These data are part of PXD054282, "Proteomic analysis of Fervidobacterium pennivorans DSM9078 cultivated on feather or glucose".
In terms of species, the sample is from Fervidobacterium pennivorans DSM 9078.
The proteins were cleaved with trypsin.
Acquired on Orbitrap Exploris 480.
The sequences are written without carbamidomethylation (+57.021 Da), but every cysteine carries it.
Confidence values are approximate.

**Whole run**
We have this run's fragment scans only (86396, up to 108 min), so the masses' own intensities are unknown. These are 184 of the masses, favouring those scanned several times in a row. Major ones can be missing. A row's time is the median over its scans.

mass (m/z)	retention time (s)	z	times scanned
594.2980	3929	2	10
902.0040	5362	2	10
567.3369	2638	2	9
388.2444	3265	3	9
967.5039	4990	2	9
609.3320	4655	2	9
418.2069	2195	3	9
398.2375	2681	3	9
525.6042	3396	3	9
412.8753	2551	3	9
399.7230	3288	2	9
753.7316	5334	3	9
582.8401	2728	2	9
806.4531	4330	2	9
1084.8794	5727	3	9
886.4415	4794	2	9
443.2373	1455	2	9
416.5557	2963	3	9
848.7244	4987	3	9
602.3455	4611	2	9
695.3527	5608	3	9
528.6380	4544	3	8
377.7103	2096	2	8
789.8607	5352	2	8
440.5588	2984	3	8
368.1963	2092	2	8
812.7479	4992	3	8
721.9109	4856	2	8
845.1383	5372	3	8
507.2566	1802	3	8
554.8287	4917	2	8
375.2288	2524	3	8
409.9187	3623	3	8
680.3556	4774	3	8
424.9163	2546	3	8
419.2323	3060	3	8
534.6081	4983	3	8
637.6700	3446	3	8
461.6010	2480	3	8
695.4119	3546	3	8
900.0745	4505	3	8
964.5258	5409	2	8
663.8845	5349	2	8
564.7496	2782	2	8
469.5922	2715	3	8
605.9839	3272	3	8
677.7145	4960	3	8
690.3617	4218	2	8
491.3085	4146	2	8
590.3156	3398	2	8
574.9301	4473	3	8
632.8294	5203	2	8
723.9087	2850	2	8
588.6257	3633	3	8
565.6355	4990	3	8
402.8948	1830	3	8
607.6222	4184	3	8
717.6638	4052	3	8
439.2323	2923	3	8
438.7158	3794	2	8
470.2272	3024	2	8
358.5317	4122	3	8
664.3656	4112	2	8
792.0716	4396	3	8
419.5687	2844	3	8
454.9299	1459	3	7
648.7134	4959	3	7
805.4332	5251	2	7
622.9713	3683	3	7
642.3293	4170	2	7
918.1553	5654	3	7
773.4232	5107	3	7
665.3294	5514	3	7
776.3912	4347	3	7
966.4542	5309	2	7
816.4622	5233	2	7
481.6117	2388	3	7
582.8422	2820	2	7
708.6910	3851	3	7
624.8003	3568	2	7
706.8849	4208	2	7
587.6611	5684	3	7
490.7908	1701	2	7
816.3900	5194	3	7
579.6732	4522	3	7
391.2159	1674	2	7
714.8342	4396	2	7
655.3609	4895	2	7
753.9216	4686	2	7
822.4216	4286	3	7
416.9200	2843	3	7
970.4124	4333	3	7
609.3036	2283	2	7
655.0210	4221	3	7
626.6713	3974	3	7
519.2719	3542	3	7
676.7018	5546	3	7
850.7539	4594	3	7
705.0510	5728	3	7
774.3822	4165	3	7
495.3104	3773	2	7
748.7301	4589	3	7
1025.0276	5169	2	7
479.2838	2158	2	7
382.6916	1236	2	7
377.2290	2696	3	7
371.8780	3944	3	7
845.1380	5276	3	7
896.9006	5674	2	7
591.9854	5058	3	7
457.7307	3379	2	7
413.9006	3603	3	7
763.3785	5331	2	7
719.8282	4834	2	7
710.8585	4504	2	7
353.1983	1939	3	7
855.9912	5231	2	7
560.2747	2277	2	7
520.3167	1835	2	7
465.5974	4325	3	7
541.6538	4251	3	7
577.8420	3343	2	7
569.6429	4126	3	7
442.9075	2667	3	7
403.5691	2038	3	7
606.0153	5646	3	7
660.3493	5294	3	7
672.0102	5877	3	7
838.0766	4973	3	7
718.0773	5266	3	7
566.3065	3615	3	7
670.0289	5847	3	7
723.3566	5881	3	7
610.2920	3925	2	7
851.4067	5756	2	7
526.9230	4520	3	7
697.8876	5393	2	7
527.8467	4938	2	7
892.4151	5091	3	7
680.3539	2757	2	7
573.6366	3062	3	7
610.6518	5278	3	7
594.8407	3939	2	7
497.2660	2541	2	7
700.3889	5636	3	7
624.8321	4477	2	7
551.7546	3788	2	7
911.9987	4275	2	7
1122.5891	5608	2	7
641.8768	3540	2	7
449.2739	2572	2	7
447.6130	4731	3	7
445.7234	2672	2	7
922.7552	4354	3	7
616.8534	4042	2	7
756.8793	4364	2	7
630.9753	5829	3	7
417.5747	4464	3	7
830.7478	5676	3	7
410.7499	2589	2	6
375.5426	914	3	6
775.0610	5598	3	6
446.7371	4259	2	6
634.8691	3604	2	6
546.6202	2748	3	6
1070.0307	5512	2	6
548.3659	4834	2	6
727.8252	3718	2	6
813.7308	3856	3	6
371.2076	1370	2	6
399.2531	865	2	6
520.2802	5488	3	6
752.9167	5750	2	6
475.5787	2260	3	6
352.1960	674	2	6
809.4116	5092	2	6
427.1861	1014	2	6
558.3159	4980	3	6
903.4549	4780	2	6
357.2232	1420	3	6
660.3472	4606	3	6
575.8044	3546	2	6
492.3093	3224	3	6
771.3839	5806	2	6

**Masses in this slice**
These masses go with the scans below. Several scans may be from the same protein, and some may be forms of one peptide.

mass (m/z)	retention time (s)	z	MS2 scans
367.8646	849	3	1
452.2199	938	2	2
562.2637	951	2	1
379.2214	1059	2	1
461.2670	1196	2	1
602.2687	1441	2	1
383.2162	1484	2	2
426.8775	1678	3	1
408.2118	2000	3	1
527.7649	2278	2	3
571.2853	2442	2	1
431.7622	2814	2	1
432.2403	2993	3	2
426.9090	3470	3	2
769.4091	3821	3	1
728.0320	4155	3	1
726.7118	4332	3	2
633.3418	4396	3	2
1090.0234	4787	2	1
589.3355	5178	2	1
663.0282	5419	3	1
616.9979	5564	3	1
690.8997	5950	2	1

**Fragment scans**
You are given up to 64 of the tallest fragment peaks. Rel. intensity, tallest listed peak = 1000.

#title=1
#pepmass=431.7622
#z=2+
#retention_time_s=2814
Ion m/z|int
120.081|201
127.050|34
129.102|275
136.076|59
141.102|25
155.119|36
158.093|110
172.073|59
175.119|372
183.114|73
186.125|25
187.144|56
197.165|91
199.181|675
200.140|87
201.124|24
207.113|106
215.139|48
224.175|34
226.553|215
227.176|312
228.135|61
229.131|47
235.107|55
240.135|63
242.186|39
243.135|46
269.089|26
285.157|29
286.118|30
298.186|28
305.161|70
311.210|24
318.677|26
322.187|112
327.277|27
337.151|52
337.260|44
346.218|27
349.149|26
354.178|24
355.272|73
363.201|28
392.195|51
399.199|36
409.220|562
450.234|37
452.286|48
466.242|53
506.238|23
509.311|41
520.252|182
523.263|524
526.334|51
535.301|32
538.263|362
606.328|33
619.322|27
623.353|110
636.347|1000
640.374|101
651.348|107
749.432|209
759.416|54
Peak identities:
136.076: imm Y
158.093: y1-NH3
175.119: y1
199.181: a2
207.113: internal YA-CO
227.176: b2
228.135: internal LGG
229.131: y2-NH3
235.107: internal YA
318.677: y6^2
349.149: internal GGYA
392.195: y3-NH3
409.220: y3
466.242: y4
506.238: y5-NH3
523.263: y5
619.322: y6-NH3
636.347: y6
749.432: y7
Ranking:
  ILLGGYAR (near certain, 99%)
Likely also present: KLLNGNLESFR [z=3] - b2 242.186, y2 322.187, b3 355.272, b5 526.334, y4 538.263, b6 640.374, y5 651.348

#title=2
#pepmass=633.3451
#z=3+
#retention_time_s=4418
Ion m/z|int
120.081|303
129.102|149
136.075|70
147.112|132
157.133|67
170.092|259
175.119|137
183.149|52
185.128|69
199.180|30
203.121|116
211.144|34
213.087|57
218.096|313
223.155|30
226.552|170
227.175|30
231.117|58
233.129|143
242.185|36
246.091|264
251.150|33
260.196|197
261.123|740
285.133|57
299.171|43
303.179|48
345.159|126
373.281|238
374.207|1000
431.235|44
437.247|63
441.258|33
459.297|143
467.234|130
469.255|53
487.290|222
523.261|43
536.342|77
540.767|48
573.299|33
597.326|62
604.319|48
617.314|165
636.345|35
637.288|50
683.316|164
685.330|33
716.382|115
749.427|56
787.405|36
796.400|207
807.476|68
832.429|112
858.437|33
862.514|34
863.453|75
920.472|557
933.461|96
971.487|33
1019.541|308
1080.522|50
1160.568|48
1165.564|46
Relative to scan 1, the neutral mass is about 1035.50 Da heavier. Recurring here: scan 1's y1, y5, y6 and y7.
Peak identities:
136.075: imm Y
175.119: y1
203.121: a2
231.117: b2
487.290: y9-NH3^2
523.261: y5
636.345: y6
749.427: y7
862.514: y8
Ranking:
  MVLTYADNKILLGGYAR (likely, 80%)
Likely also present: NMVGFVWQGAR [z=2] - b2 246.091, y3 303.179, b3 345.159, y4 431.235, y5 617.314, y6 716.382, y7 863.453, y8 920.472, y9 1019.541

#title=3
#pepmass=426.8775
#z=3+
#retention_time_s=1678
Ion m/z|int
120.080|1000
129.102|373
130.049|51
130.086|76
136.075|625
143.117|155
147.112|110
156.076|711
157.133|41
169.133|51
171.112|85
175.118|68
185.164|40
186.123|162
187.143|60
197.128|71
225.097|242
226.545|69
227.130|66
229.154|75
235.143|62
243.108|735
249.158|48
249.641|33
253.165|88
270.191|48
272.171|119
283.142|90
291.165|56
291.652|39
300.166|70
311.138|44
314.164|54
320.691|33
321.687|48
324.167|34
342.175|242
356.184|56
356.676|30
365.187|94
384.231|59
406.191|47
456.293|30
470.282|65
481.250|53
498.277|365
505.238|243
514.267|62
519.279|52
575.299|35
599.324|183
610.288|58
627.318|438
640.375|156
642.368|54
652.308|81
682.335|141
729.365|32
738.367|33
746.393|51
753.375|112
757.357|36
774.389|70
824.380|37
Peak identities:
120.080: imm F
136.075: imm Y
156.076: y1
225.097: y2-H2O
243.108: y2
249.641: b4^2
253.165: b2-NH3
270.191: b2
283.142: internal FY-CO
311.138: internal FY
314.164: b5^2
324.167: y3-H2O
342.175: y3
384.231: b3
470.282: a4
481.250: b4-NH3
498.277: b4
505.238: y4
599.324: a5
610.288: b5-NH3
627.318: b5
652.308: y5
746.393: a6
757.357: b6-NH3
774.389: b6
Ranking:
  IRNNEFYVSH (near certain, 99%)

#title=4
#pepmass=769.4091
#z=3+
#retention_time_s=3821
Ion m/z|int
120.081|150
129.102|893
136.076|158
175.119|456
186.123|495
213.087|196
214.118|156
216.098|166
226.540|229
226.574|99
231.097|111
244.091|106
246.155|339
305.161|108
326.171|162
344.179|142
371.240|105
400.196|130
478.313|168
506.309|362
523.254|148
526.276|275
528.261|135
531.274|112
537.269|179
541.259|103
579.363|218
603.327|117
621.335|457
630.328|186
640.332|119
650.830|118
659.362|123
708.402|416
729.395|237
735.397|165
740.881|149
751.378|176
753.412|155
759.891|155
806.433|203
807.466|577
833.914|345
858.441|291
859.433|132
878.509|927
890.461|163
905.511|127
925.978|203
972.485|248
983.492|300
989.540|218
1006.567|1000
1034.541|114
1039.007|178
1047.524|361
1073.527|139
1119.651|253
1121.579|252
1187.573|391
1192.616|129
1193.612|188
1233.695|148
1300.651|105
Peak identities:
136.076: imm Y
175.119: y1
216.098: internal NT
244.091: internal EN
528.261: b9-H2O^2
537.269: b9^2
579.363: y4
630.328: b5
650.830: b11^2
659.362: y11-NH3^2
708.402: y5
729.395: b6
807.466: y6
858.441: b7
878.509: y7
972.485: b8
989.540: y8-NH3
1006.567: y8
1073.527: b9
1119.651: y9
1187.573: b10
1233.695: y10
1300.651: b11
Ranking:
  KICLDVENTNIQAVELYKR (near certain, 99%)

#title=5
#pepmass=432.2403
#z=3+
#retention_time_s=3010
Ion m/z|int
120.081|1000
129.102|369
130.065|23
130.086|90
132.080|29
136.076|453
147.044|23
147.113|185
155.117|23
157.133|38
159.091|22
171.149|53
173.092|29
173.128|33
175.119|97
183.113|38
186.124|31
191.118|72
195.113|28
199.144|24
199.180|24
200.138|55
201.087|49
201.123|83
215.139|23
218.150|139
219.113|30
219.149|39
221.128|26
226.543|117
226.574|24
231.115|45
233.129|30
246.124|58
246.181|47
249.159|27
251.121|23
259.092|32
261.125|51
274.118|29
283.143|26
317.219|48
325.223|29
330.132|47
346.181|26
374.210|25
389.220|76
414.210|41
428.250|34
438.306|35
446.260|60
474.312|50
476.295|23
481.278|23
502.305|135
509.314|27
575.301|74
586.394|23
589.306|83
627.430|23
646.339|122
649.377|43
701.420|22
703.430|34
Peak identities:
120.081: imm F
129.102: y1-H2O
130.086: y1-NH3
147.113: y1
173.092: internal AE-CO
191.118: internal FA-CO
195.113: b3^2
200.138: y2-H2O
201.087: internal AE
201.123: y2-NH3
218.150: y2
219.113: internal FA
259.092: internal EE
261.125: internal LM(ox)
317.219: y3
325.223: b3-CH4SO
330.132: internal AEE
374.210: internal LM(ox)L
389.220: b3
428.250: y4-H2O
438.306: b4-CH4SO
446.260: y4
474.312: a4
502.305: b4
575.301: y5
646.339: y6
649.377: b5
Ranking:
  KLM(ox)LFAEEVAK (near certain, 99%)

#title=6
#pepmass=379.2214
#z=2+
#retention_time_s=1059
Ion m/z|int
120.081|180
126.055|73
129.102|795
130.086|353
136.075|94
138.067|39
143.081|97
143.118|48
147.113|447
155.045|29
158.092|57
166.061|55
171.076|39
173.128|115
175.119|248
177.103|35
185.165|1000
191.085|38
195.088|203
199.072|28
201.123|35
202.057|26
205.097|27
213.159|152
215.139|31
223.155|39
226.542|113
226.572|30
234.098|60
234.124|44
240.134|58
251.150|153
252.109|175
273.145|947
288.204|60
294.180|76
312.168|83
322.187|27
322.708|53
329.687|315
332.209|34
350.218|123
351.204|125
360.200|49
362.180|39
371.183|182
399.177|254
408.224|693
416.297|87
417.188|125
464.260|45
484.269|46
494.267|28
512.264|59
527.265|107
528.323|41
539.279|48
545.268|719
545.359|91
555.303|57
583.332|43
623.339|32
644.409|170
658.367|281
Peak identities:
120.081: imm F
129.102: y1-H2O
130.086: y1-NH3
147.113: y1
177.103: internal GF-CO
185.165: a2
195.088: internal HG
205.097: internal GF
213.159: b2
223.155: internal LH-CO
251.150: internal LH
252.109: internal HGG
273.145: y5^2
294.180: y2
329.687: y6^2
332.209: b3-H2O
350.218: b3
351.204: y3
399.177: internal HGGF
408.224: y4
464.260: b5
658.367: y6
Ranking:
  VLHGGFK (near certain, 99%)

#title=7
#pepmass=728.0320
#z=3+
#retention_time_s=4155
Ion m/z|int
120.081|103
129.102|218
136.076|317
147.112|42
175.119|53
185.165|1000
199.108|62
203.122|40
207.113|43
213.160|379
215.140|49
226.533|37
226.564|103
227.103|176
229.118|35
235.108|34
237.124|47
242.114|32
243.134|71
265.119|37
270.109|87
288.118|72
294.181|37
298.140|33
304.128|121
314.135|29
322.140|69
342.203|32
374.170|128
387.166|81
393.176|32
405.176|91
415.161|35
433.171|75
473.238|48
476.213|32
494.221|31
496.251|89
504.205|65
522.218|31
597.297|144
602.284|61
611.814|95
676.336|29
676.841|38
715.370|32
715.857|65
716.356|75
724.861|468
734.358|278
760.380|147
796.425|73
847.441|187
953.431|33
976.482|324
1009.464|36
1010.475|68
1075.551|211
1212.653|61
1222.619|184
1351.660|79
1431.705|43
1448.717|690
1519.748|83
Peak identities:
120.081: imm F
136.076: imm Y
175.119: y1
185.165: a2
199.108: internal PE-CO
207.113: internal YA-CO
213.160: b2
215.140: internal IE-CO
227.103: internal PE
229.118: internal VE
235.108: internal YA
237.124: internal TY-CO
243.134: internal IE
265.119: internal TY
270.109: internal EGT-H2O
288.118: internal EGT
298.140: internal APE
304.128: internal GTY-H2O
322.140: internal GTY
342.203: b3
374.170: internal PEF
393.176: internal GTYA
473.238: internal PEFV
496.251: y4
597.297: y5
602.284: internal PEFVE
611.814: y10^2
676.336: y11^2
676.841: y11^2 M+1
715.370: internal PEFVEL
715.857: y12-H2O^2
716.356: b7-H2O
724.861: y12^2
760.380: y13^2
847.441: y7
976.482: y8
1075.551: y9
1222.619: y10
1351.660: y11
1431.705: y12-NH3
1448.717: b13
1519.748: y13
Ranking:
  VIEGTYAPEFVELHTGTYR (near certain, 99%)

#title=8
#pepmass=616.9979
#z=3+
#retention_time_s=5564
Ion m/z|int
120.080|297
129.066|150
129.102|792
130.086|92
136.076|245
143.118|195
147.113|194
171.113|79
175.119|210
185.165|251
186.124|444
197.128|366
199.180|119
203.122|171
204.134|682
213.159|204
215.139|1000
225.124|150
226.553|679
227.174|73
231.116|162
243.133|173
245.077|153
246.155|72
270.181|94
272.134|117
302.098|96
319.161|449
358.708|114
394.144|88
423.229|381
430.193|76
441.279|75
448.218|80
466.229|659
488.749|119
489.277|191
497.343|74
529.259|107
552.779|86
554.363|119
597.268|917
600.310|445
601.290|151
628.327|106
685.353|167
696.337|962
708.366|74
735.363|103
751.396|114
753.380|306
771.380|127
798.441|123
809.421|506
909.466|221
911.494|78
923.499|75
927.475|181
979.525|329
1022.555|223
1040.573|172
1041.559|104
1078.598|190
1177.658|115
Peak identities:
120.080: imm F
129.102: y1-H2O
130.086: y1-NH3
143.118: internal GI-CO
147.113: y1
171.113: internal GI
185.165: internal IV-CO
186.124: y2-H2O
199.180: internal II-CO
203.122: internal VM-CO
204.134: y2
213.159: internal IV
215.139: a2
225.124: b2-H2O
227.174: internal II
231.116: internal VM
243.133: b2
245.077: internal DE
270.181: internal VGI
302.098: internal DEG
319.161: y3
394.144: internal MFD
430.193: internal DEGK
448.218: y4-H2O
466.229: y4
597.268: y5
696.337: y6
753.380: b7-H2O
771.380: b7
809.421: y7
909.466: b9-H2O
927.475: b9
979.525: y9
1022.555: b10-H2O
1078.598: y10
1177.658: y11
Ranking:
  EIDEGKVVGIIVMFDGK (near certain, 99%)

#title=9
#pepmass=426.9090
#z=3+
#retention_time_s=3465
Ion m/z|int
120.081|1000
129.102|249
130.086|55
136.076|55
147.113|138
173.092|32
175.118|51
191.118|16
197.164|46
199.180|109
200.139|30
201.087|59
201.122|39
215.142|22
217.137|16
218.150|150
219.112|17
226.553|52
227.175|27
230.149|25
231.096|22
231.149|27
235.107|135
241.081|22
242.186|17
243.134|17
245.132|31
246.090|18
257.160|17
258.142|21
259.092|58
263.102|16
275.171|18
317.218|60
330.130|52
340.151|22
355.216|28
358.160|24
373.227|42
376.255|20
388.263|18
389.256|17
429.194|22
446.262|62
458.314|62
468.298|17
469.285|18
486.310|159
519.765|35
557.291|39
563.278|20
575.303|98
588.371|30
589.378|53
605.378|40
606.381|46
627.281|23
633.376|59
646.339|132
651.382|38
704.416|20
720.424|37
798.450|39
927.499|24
Relative to scan 5, the neutral mass is about 15.99 Da lighter. Shared peaks include scan 5's y1, y2, y3, y4, y5 and y6. Shifted by that mass: scan 5's b3 to 373.227, b4 to 486.310, b5 to 633.376.
Peak identities:
120.081: imm F
129.102: y1-H2O
130.086: y1-NH3
147.113: y1
173.092: internal AE-CO
191.118: internal FA-CO
200.139: y2-H2O
201.087: internal AE
201.122: y2-NH3
217.137: internal LM-CO
218.150: y2
219.112: internal FA
231.096: internal EE-CO
241.081: internal EE-H2O
242.186: b2
245.132: internal LM
259.092: internal EE
317.218: y3
330.130: internal AEE
340.151: internal EEV-H2O
355.216: b3-H2O
358.160: internal EEV
373.227: b3
429.194: internal AEEV
446.262: y4
458.314: a4
468.298: b4-H2O
469.285: b4-NH3
486.310: b4
557.291: y5-H2O
575.303: y5
633.376: b5
646.339: y6
704.416: b6
Ranking:
  KLMLFAEEVAK (near certain, 99%)

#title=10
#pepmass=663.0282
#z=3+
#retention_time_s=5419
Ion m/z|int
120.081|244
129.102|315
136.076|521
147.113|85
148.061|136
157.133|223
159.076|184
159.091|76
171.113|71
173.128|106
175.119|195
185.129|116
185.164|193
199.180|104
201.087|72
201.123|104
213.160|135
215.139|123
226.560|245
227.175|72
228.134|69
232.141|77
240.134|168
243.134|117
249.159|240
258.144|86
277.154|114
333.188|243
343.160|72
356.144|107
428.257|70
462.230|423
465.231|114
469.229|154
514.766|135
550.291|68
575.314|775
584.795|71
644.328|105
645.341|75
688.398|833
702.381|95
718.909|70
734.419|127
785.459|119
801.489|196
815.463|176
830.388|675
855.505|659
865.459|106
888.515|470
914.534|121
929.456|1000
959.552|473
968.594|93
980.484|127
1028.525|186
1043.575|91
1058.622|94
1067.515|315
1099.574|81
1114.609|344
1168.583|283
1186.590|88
Peak identities:
171.113: internal VA
173.128: internal IS-CO
175.119: y1
199.180: internal LI-CO
201.087: internal AE
201.123: internal IS
215.139: internal EI-CO
227.175: internal LI
232.141: y2
243.134: internal EI
333.188: y3
462.230: y4
465.231: b9^2
514.766: b10^2
575.314: y5
584.795: b12-H2O^2
644.328: b6
688.398: y6
801.489: y7
830.388: b8
888.515: y8
929.456: b9
959.552: y9
1028.525: b10
1058.622: y10
1168.583: b12-H2O
1186.590: b12
Ranking:
  KAEISDADVVASLILETGR (near certain, 98%)
Likely also present: SAVSDMAEFVLR [z=2] - b2 159.076, b3 258.144, y6 734.419, y7 865.459, y8 980.484, y9 1067.515

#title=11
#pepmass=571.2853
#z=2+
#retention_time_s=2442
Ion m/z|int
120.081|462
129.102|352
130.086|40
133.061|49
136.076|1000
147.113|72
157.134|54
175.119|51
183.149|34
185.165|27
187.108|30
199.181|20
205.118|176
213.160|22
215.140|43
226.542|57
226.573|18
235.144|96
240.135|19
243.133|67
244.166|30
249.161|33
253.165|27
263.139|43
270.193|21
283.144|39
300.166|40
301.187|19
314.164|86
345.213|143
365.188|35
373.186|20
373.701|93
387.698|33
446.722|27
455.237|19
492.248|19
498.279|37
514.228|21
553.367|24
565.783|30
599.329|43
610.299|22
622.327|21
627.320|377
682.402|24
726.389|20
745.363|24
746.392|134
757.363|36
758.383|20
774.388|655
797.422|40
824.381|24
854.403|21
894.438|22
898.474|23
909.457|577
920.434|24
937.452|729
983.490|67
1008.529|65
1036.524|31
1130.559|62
Against scan 3, this peptide measures about 137.05 Da lighter. Recurring here: scan 3's b2, b4, b5, b5^2 and b6. Moved by the same mass: that scan's y3 to 205.118 (y2 here).
Peak identities:
120.081: imm F
136.076: imm Y
187.108: y2-H2O
205.118: y2
235.144: internal YV-CO
253.165: b2-NH3
263.139: internal YV
270.193: b2
314.164: b5^2
387.698: b6^2
498.279: b4
599.329: a5
610.299: b5-NH3
627.320: b5
746.392: a6
757.363: b6-NH3
774.388: b6
909.457: a7
920.434: b7-NH3
937.452: b7
1008.529: a8
1036.524: b8
Ranking:
  IRNNEFYVS (near certain, 99%)

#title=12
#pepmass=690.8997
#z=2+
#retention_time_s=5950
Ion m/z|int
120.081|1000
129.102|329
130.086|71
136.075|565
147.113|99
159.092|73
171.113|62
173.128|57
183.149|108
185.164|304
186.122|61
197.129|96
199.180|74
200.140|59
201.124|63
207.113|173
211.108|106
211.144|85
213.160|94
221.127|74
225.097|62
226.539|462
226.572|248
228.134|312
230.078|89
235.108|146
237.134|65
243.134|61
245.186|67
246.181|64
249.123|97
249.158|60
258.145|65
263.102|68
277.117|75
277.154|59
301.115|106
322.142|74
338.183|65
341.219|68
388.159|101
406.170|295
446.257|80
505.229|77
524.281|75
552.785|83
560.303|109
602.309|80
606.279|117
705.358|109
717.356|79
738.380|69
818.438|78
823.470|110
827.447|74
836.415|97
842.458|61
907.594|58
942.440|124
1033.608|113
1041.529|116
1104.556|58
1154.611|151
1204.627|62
Peak identities:
120.081: imm F
129.102: y1-H2O
130.086: y1-NH3
136.075: imm Y
147.113: y1
207.113: a2
235.108: b2
246.181: y2
823.470: y7
1033.608: y9
Ranking:
  SFLPLLFGPYVK (very likely, 90%)

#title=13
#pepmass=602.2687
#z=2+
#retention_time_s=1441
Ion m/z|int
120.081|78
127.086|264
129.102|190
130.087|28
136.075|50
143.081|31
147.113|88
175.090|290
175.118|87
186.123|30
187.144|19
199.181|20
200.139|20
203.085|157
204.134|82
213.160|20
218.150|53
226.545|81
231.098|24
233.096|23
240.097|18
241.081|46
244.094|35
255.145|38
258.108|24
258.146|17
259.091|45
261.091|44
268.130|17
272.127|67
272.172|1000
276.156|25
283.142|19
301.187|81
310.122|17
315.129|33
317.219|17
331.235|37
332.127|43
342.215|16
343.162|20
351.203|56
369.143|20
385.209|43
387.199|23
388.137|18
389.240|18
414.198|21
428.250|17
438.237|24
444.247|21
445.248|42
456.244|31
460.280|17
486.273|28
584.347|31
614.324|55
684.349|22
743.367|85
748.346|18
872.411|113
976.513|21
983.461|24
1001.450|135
Peak identities:
175.090: a2
175.118: y1
203.085: b2
231.098: internal EE-CO
233.096: internal ME-CO
240.097: internal EQ-H2O
241.081: internal EE-H2O
255.145: y2-NH3
258.108: internal EQ
259.091: internal EE
261.091: internal ME
272.172: y2
332.127: b3
343.162: internal QVD
387.199: y3
388.137: internal EEE
614.324: y5
743.367: y6
872.411: y7
1001.450: y8
Ranking:
  AMEEEQVDPR (near certain, 99%)

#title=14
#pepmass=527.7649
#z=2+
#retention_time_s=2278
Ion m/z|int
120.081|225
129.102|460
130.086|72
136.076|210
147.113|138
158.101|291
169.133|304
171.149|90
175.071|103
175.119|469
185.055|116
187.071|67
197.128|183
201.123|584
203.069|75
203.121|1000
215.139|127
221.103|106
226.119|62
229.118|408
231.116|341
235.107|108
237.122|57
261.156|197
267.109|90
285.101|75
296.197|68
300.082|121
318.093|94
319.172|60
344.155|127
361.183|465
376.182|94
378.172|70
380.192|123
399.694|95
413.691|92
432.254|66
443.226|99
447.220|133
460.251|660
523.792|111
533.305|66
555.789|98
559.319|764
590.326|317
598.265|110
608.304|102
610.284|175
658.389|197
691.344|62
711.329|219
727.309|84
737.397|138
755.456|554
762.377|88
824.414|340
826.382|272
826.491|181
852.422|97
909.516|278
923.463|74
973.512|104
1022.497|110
Peak identities:
129.102: y1-H2O
130.086: y1-NH3
136.076: imm Y
147.113: y1
203.121: a2
231.116: b2
261.156: y2
376.182: y3
447.220: y4
610.284: y5
711.329: y6
824.414: y7
Ranking:
  MVLTYADNK (near certain, 99%)
Likely also present: VEIEHM(ox)APVVVGER [z=3] - y1 175.119, b2 229.118, y3 361.183, y4 460.251, y5 559.319, b5 608.304, y6 658.389, b7 826.382, y9 973.512, b9 1022.497

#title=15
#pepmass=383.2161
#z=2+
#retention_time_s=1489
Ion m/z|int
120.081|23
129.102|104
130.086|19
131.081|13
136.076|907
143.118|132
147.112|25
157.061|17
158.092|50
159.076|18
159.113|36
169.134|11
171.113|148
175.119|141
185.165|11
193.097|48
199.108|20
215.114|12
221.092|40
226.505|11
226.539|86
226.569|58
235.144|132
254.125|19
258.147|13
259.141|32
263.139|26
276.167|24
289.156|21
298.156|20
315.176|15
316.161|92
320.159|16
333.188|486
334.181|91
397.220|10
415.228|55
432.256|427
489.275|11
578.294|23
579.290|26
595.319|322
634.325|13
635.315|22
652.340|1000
Peak identities:
131.081: internal GT-CO
136.076: imm Y
143.118: a2
158.092: y1-NH3
159.076: internal GT
171.113: b2
175.119: y1
193.097: internal GY-CO
221.092: internal GY
235.144: internal YV-CO
258.147: internal VGT
259.141: y2-NH3
263.139: internal YV
276.167: y2
289.156: y5-H2O^2
315.176: y3-H2O
320.159: internal GYV
333.188: y3
432.256: y4
578.294: y5-NH3
595.319: y5
634.325: y6-H2O
635.315: y6-NH3
652.340: y6
Ranking:
  LGYVGTR (near certain, 99%)

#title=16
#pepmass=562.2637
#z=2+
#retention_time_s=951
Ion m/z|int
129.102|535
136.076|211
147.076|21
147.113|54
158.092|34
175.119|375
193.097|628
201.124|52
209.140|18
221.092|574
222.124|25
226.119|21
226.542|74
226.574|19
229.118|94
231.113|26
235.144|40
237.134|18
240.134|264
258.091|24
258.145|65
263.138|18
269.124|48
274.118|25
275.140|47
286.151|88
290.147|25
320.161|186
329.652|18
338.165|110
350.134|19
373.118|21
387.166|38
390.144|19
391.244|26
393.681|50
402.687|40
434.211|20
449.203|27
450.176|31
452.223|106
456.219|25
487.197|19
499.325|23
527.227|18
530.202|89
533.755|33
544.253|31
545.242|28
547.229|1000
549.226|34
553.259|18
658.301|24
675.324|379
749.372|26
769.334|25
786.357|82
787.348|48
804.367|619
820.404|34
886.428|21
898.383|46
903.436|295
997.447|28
Peak identities:
136.076: imm Y
158.092: y1-NH3
175.119: y1
193.097: a2
201.124: internal VE-CO
221.092: b2
229.118: internal VE
235.144: internal YV-CO
240.134: internal EK-H2O
258.091: internal PC
258.145: internal EK
263.138: internal YV
274.118: y4^2
290.147: y2
320.161: b3
329.652: y5-NH3^2
338.165: y5^2
373.118: internal PCD
393.681: y6-H2O^2
402.687: y6^2
449.203: b4
450.176: y3
452.223: y7^2
530.202: y4-NH3
533.755: y8^2
547.229: y4
553.259: parent-H2O^2
658.301: y5-NH3
675.324: y5
786.357: y6-H2O
787.348: y6-NH3
804.367: y6
903.436: y7
Ranking:
  GYVEKPCDR (near certain, 99%)

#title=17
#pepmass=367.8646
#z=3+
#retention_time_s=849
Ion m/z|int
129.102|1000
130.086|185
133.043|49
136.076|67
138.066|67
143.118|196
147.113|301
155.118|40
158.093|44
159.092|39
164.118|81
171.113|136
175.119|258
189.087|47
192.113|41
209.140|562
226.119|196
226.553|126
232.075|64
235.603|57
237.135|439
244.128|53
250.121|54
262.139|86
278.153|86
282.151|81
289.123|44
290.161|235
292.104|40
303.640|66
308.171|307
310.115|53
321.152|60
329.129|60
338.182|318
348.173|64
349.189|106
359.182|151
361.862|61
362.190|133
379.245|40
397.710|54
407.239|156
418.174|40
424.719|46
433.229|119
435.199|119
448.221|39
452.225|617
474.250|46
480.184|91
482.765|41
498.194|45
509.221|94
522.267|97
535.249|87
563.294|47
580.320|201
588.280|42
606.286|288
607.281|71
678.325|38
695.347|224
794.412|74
Peak identities:
136.076: imm Y
143.118: internal VA-CO
158.093: y1-NH3
171.113: internal VA
175.119: y1
209.140: a2
237.135: b2
244.128: internal DK
282.151: y4-NH3^2
290.161: b3-H2O
308.171: b3
321.152: y2-NH3
338.182: y2
348.173: y5^2
361.862: parent-H2O^3
362.190: parent-NH3^3
379.245: a4
397.710: y6^2
407.239: b4
424.719: y7-NH3^2
433.229: y7^2
435.199: y3-NH3
452.225: y3
474.250: y8-NH3^2
482.765: y8^2
522.267: b5
563.294: y4-NH3
580.320: y4
678.325: y5-NH3
695.347: y5
794.412: y6
Ranking:
  HVAVDKNYR (near certain, 99%)

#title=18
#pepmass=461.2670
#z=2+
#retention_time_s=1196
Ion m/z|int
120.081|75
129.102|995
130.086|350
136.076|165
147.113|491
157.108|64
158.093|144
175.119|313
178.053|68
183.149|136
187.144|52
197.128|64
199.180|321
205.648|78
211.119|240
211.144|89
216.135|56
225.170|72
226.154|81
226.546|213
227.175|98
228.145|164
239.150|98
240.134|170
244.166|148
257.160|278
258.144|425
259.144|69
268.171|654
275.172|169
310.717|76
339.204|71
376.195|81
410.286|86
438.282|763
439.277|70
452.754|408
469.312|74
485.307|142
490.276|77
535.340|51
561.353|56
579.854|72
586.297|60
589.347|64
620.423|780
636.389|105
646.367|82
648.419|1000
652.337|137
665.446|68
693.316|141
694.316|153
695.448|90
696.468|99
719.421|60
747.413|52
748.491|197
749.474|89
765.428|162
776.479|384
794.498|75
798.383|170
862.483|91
Peak identities:
136.076: imm Y
157.108: y1-H2O
158.093: y1-NH3
175.119: y1
259.144: y2-NH3
452.754: parent-NH3^2
490.276: b4
561.353: a5
589.347: b5
646.367: b6
652.337: y6
719.421: a7
747.413: b7
765.428: y7
Ranking:
  RLGYVGTR (very likely, 90%)
Likely also present: ARPLPIQK [z=2] - y1 147.113, b2 228.145, y2 275.172, b4 438.282, y4 485.307, b6 648.419, y6 695.448, b7 776.479

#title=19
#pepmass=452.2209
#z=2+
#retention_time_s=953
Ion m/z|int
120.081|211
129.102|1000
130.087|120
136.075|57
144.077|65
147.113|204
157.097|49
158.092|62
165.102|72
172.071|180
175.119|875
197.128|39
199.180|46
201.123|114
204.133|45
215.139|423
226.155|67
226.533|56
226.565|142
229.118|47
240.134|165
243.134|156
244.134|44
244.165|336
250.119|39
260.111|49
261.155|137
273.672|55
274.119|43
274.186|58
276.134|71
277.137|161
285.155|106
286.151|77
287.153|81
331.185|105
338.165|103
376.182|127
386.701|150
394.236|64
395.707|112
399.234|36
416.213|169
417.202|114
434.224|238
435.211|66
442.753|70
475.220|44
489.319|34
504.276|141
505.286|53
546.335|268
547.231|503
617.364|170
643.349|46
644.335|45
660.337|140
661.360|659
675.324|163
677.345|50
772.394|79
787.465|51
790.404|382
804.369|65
Compared with scan 16, the neutral mass is about 220.09 Da lighter. Shared peaks include that scan's y1, y4, y4^2, y5, y5^2 and y6. Shifted by that mass: that scan's b4 to 229.118 (b2 here).
Peak identities:
158.092: y1-NH3
175.119: y1
201.123: a2
229.118: b2
274.119: y4^2
338.165: y5^2
547.231: y4
675.324: y5
804.369: y6
Ranking:
  VEKPCDR (very likely, 90%)

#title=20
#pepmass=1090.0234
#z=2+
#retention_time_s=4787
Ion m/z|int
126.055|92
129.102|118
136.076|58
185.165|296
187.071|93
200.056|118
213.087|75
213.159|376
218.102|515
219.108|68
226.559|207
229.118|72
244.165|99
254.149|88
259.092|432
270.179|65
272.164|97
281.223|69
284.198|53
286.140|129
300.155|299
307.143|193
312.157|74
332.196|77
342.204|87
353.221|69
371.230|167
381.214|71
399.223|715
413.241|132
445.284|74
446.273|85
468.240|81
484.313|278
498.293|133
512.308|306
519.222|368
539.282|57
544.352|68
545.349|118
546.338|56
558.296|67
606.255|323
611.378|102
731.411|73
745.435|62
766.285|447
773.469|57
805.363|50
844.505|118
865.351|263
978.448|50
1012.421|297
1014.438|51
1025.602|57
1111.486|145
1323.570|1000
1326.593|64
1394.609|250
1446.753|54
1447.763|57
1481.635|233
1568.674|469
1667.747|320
Peak identities:
129.102: y1-H2O
185.165: a2
187.071: internal EG
213.087: internal PD
213.159: b2
229.118: internal VE
270.179: internal GIV
286.140: internal VEG
300.155: internal EGI
307.143: y2
312.157: internal PDV
342.204: b3
371.230: a4
381.214: b4-H2O
399.223: b4
484.313: a5
512.308: b5
519.222: y4
558.296: internal PDVFV
606.255: y5
611.378: b6
766.285: y6
865.351: y7
1012.421: y8
1111.486: y9
1323.570: y11
1394.609: y12
1481.635: y13
1568.674: y14
1667.747: y15
Ranking:
  IVEGIVSSAPDVFVCSPDCK (near certain, 99%)

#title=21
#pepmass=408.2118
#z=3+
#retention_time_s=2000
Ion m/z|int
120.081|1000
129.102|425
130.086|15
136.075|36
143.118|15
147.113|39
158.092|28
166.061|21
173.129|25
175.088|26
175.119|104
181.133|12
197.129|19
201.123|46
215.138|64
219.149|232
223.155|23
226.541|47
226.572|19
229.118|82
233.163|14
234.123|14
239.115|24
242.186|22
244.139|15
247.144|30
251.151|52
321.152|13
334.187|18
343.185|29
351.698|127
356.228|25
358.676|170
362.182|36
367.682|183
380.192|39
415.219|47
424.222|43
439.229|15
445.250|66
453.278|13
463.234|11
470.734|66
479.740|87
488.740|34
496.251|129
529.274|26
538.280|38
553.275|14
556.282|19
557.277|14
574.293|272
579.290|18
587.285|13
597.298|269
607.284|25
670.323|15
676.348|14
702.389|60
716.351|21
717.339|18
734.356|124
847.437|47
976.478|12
Relative to scan 7, this peptide measures about 959.46 Da lighter. Shared peaks include that scan's y1, y4, y5, y7 and y8.
Peak identities:
120.081: imm F
136.075: imm Y
158.092: y1-NH3
175.119: y1
201.123: internal VE-CO
219.149: a2
223.155: internal LH-CO
229.118: internal VE
239.115: internal HT
247.144: b2
251.151: internal LH
321.152: y2-NH3
358.676: y6-H2O^2
362.182: internal ELH-H2O
367.682: y6^2
380.192: internal ELH
415.219: y7-H2O^2
424.222: y7^2
439.229: y3
479.740: y8-H2O^2
488.740: y8^2
496.251: y4
529.274: y9-H2O^2
538.280: y9^2
579.290: y5-H2O
597.298: y5
716.351: y6-H2O
734.356: y6
847.437: y7
976.478: y8
Ranking:
  FVELHTGTYR (near certain, 99%)

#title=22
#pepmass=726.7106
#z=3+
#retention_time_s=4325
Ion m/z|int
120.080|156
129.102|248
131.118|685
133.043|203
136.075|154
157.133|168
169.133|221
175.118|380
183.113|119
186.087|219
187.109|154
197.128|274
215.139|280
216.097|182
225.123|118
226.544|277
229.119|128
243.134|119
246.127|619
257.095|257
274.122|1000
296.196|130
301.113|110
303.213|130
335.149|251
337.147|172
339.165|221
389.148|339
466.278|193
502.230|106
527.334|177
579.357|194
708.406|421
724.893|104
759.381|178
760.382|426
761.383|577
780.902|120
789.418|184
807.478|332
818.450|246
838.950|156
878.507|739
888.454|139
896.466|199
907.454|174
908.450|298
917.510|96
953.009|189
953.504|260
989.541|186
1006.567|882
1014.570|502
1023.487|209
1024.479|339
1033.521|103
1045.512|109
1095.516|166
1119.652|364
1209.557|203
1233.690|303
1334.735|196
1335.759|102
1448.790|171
Compared with scan 4, this peptide measures about 128.10 Da lighter. Recurring here: scan 4's y1, y4, y5, y6, y7, y8, y9 and y10. Shifted by that mass: scan 4's b5 to 502.230 (b4 here).
Peak identities:
133.043: imm C(cam)
136.075: imm Y
175.118: y1
215.139: internal EL-CO
216.097: internal NT
225.123: internal EL-H2O
229.119: internal LD
243.134: internal EL
246.127: a2
274.122: b2
303.213: y2
389.148: internal CLD
466.278: y3
502.230: b4
579.357: y4
708.406: y5
724.893: y12^2
780.902: y13-NH3^2
789.418: y13^2
807.478: y6
838.950: y14^2
878.507: y7
896.466: y15^2
953.009: y16^2
953.504: y16^2 M+1
989.541: y8-NH3
1006.567: y8
1119.652: y9
1233.690: y10
1334.735: y11
1448.790: y12
Ranking:
  ICLDVENTNIQAVELYKR (near certain, 99%)

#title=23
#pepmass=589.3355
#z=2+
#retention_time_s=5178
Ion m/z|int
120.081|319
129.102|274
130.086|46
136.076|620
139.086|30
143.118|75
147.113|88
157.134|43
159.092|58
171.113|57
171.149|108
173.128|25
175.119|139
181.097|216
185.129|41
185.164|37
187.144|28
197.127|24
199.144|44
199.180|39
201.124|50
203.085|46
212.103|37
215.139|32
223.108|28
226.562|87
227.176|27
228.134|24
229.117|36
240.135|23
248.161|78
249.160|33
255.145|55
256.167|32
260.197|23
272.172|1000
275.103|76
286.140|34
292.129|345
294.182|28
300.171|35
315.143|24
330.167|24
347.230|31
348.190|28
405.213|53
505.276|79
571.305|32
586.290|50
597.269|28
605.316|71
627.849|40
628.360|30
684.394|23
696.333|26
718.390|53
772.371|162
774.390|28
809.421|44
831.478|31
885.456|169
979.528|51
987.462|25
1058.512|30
Relative to scan 8, the neutral mass is about 671.32 Da lighter. Shared peaks include that scan's y1, y5, y6, y7 and y9. Moved by the same mass: scan 8's b9 to 256.167 (b3 here).
Peak identities:
120.081: imm F
129.102: y1-H2O
130.086: y1-NH3
147.113: y1
171.149: a2
199.144: b2
256.167: b3
405.213: y7^2
597.269: y5
696.333: y6
809.421: y7
979.528: y9
Ranking:
  VVGIIVMFDGK (near certain, 99%)

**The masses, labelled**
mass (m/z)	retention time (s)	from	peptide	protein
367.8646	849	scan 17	HVAVDKNYR	Acetyltransferase (H9UDR9)
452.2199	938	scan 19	VEKPCDR	Metal-binding protein, possibly nucleic-acid binding protein (H9UCB3)
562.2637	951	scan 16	GYVEKPCDR	Metal-binding protein, possibly nucleic-acid binding protein (H9UCB3)
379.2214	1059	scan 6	VLHGGFK	Metal-binding protein, possibly nucleic-acid binding protein (H9UCB3)
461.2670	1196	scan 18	RLGYVGTR	Acetyltransferase (H9UDR9)
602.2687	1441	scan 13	AMEEEQVDPR	Metal-binding protein, possibly nucleic-acid binding protein (H9UCB3)
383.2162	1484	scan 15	LGYVGTR	Acetyltransferase (H9UDR9)
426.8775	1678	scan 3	IRNNEFYVSH	Acetyltransferase (H9UDR9)
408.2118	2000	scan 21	FVELHTGTYR	Metal-binding protein, possibly nucleic-acid binding protein (H9UCB3)
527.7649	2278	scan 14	MVLTYADNK	Metal-binding protein, possibly nucleic-acid binding protein (H9UCB3)
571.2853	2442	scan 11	IRNNEFYVS	Acetyltransferase (H9UDR9)
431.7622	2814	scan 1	ILLGGYAR	Metal-binding protein, possibly nucleic-acid binding protein (H9UCB3)
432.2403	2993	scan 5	KLM(ox)LFAEEVAK	Acetyltransferase (H9UDR9)
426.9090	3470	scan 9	KLMLFAEEVAK	Acetyltransferase (H9UDR9)
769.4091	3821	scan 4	KICLDVENTNIQAVELYKR	Acetyltransferase (H9UDR9)
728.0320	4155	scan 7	VIEGTYAPEFVELHTGTYR	Metal-binding protein, possibly nucleic-acid binding protein (H9UCB3)
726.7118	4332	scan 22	ICLDVENTNIQAVELYKR	Acetyltransferase (H9UDR9)
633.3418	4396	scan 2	MVLTYADNKILLGGYAR (uncertain)	Metal-binding protein, possibly nucleic-acid binding protein (H9UCB3), if the peptide is right
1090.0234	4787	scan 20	IVEGIVSSAPDVFVCSPDCK	Metal-binding protein, possibly nucleic-acid binding protein (H9UCB3)
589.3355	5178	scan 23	VVGIIVMFDGK	Acetyltransferase (H9UDR9)
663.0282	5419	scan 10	KAEISDADVVASLILETGR	Acetyltransferase (H9UDR9)
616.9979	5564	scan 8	EIDEGKVVGIIVMFDGK	Acetyltransferase (H9UDR9)
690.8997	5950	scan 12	SFLPLLFGPYVK	Acetyltransferase (H9UDR9)

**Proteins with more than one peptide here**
- Scans 1, 6, 7, 13, 14, 16, 19, 20 and 21: 9 peptides of Metal-binding protein, possibly nucleic-acid binding protein (Ferpe_1049, H9UCB3). These scans cover residues 16-41, 44-69, 119-138 and 158-167 of its 180 residues. Scan 2 may belong here too.
- Scans 3, 4, 5, 8, 9, 10, 11, 12, 15, 17, 18, 22 and 23: 12 peptides of Acetyltransferase (Ferpe_1603, H9UDR9). These scans cover residues 6-36, 59-75, 112-129, 136-146 and 152-177 of its 199 residues.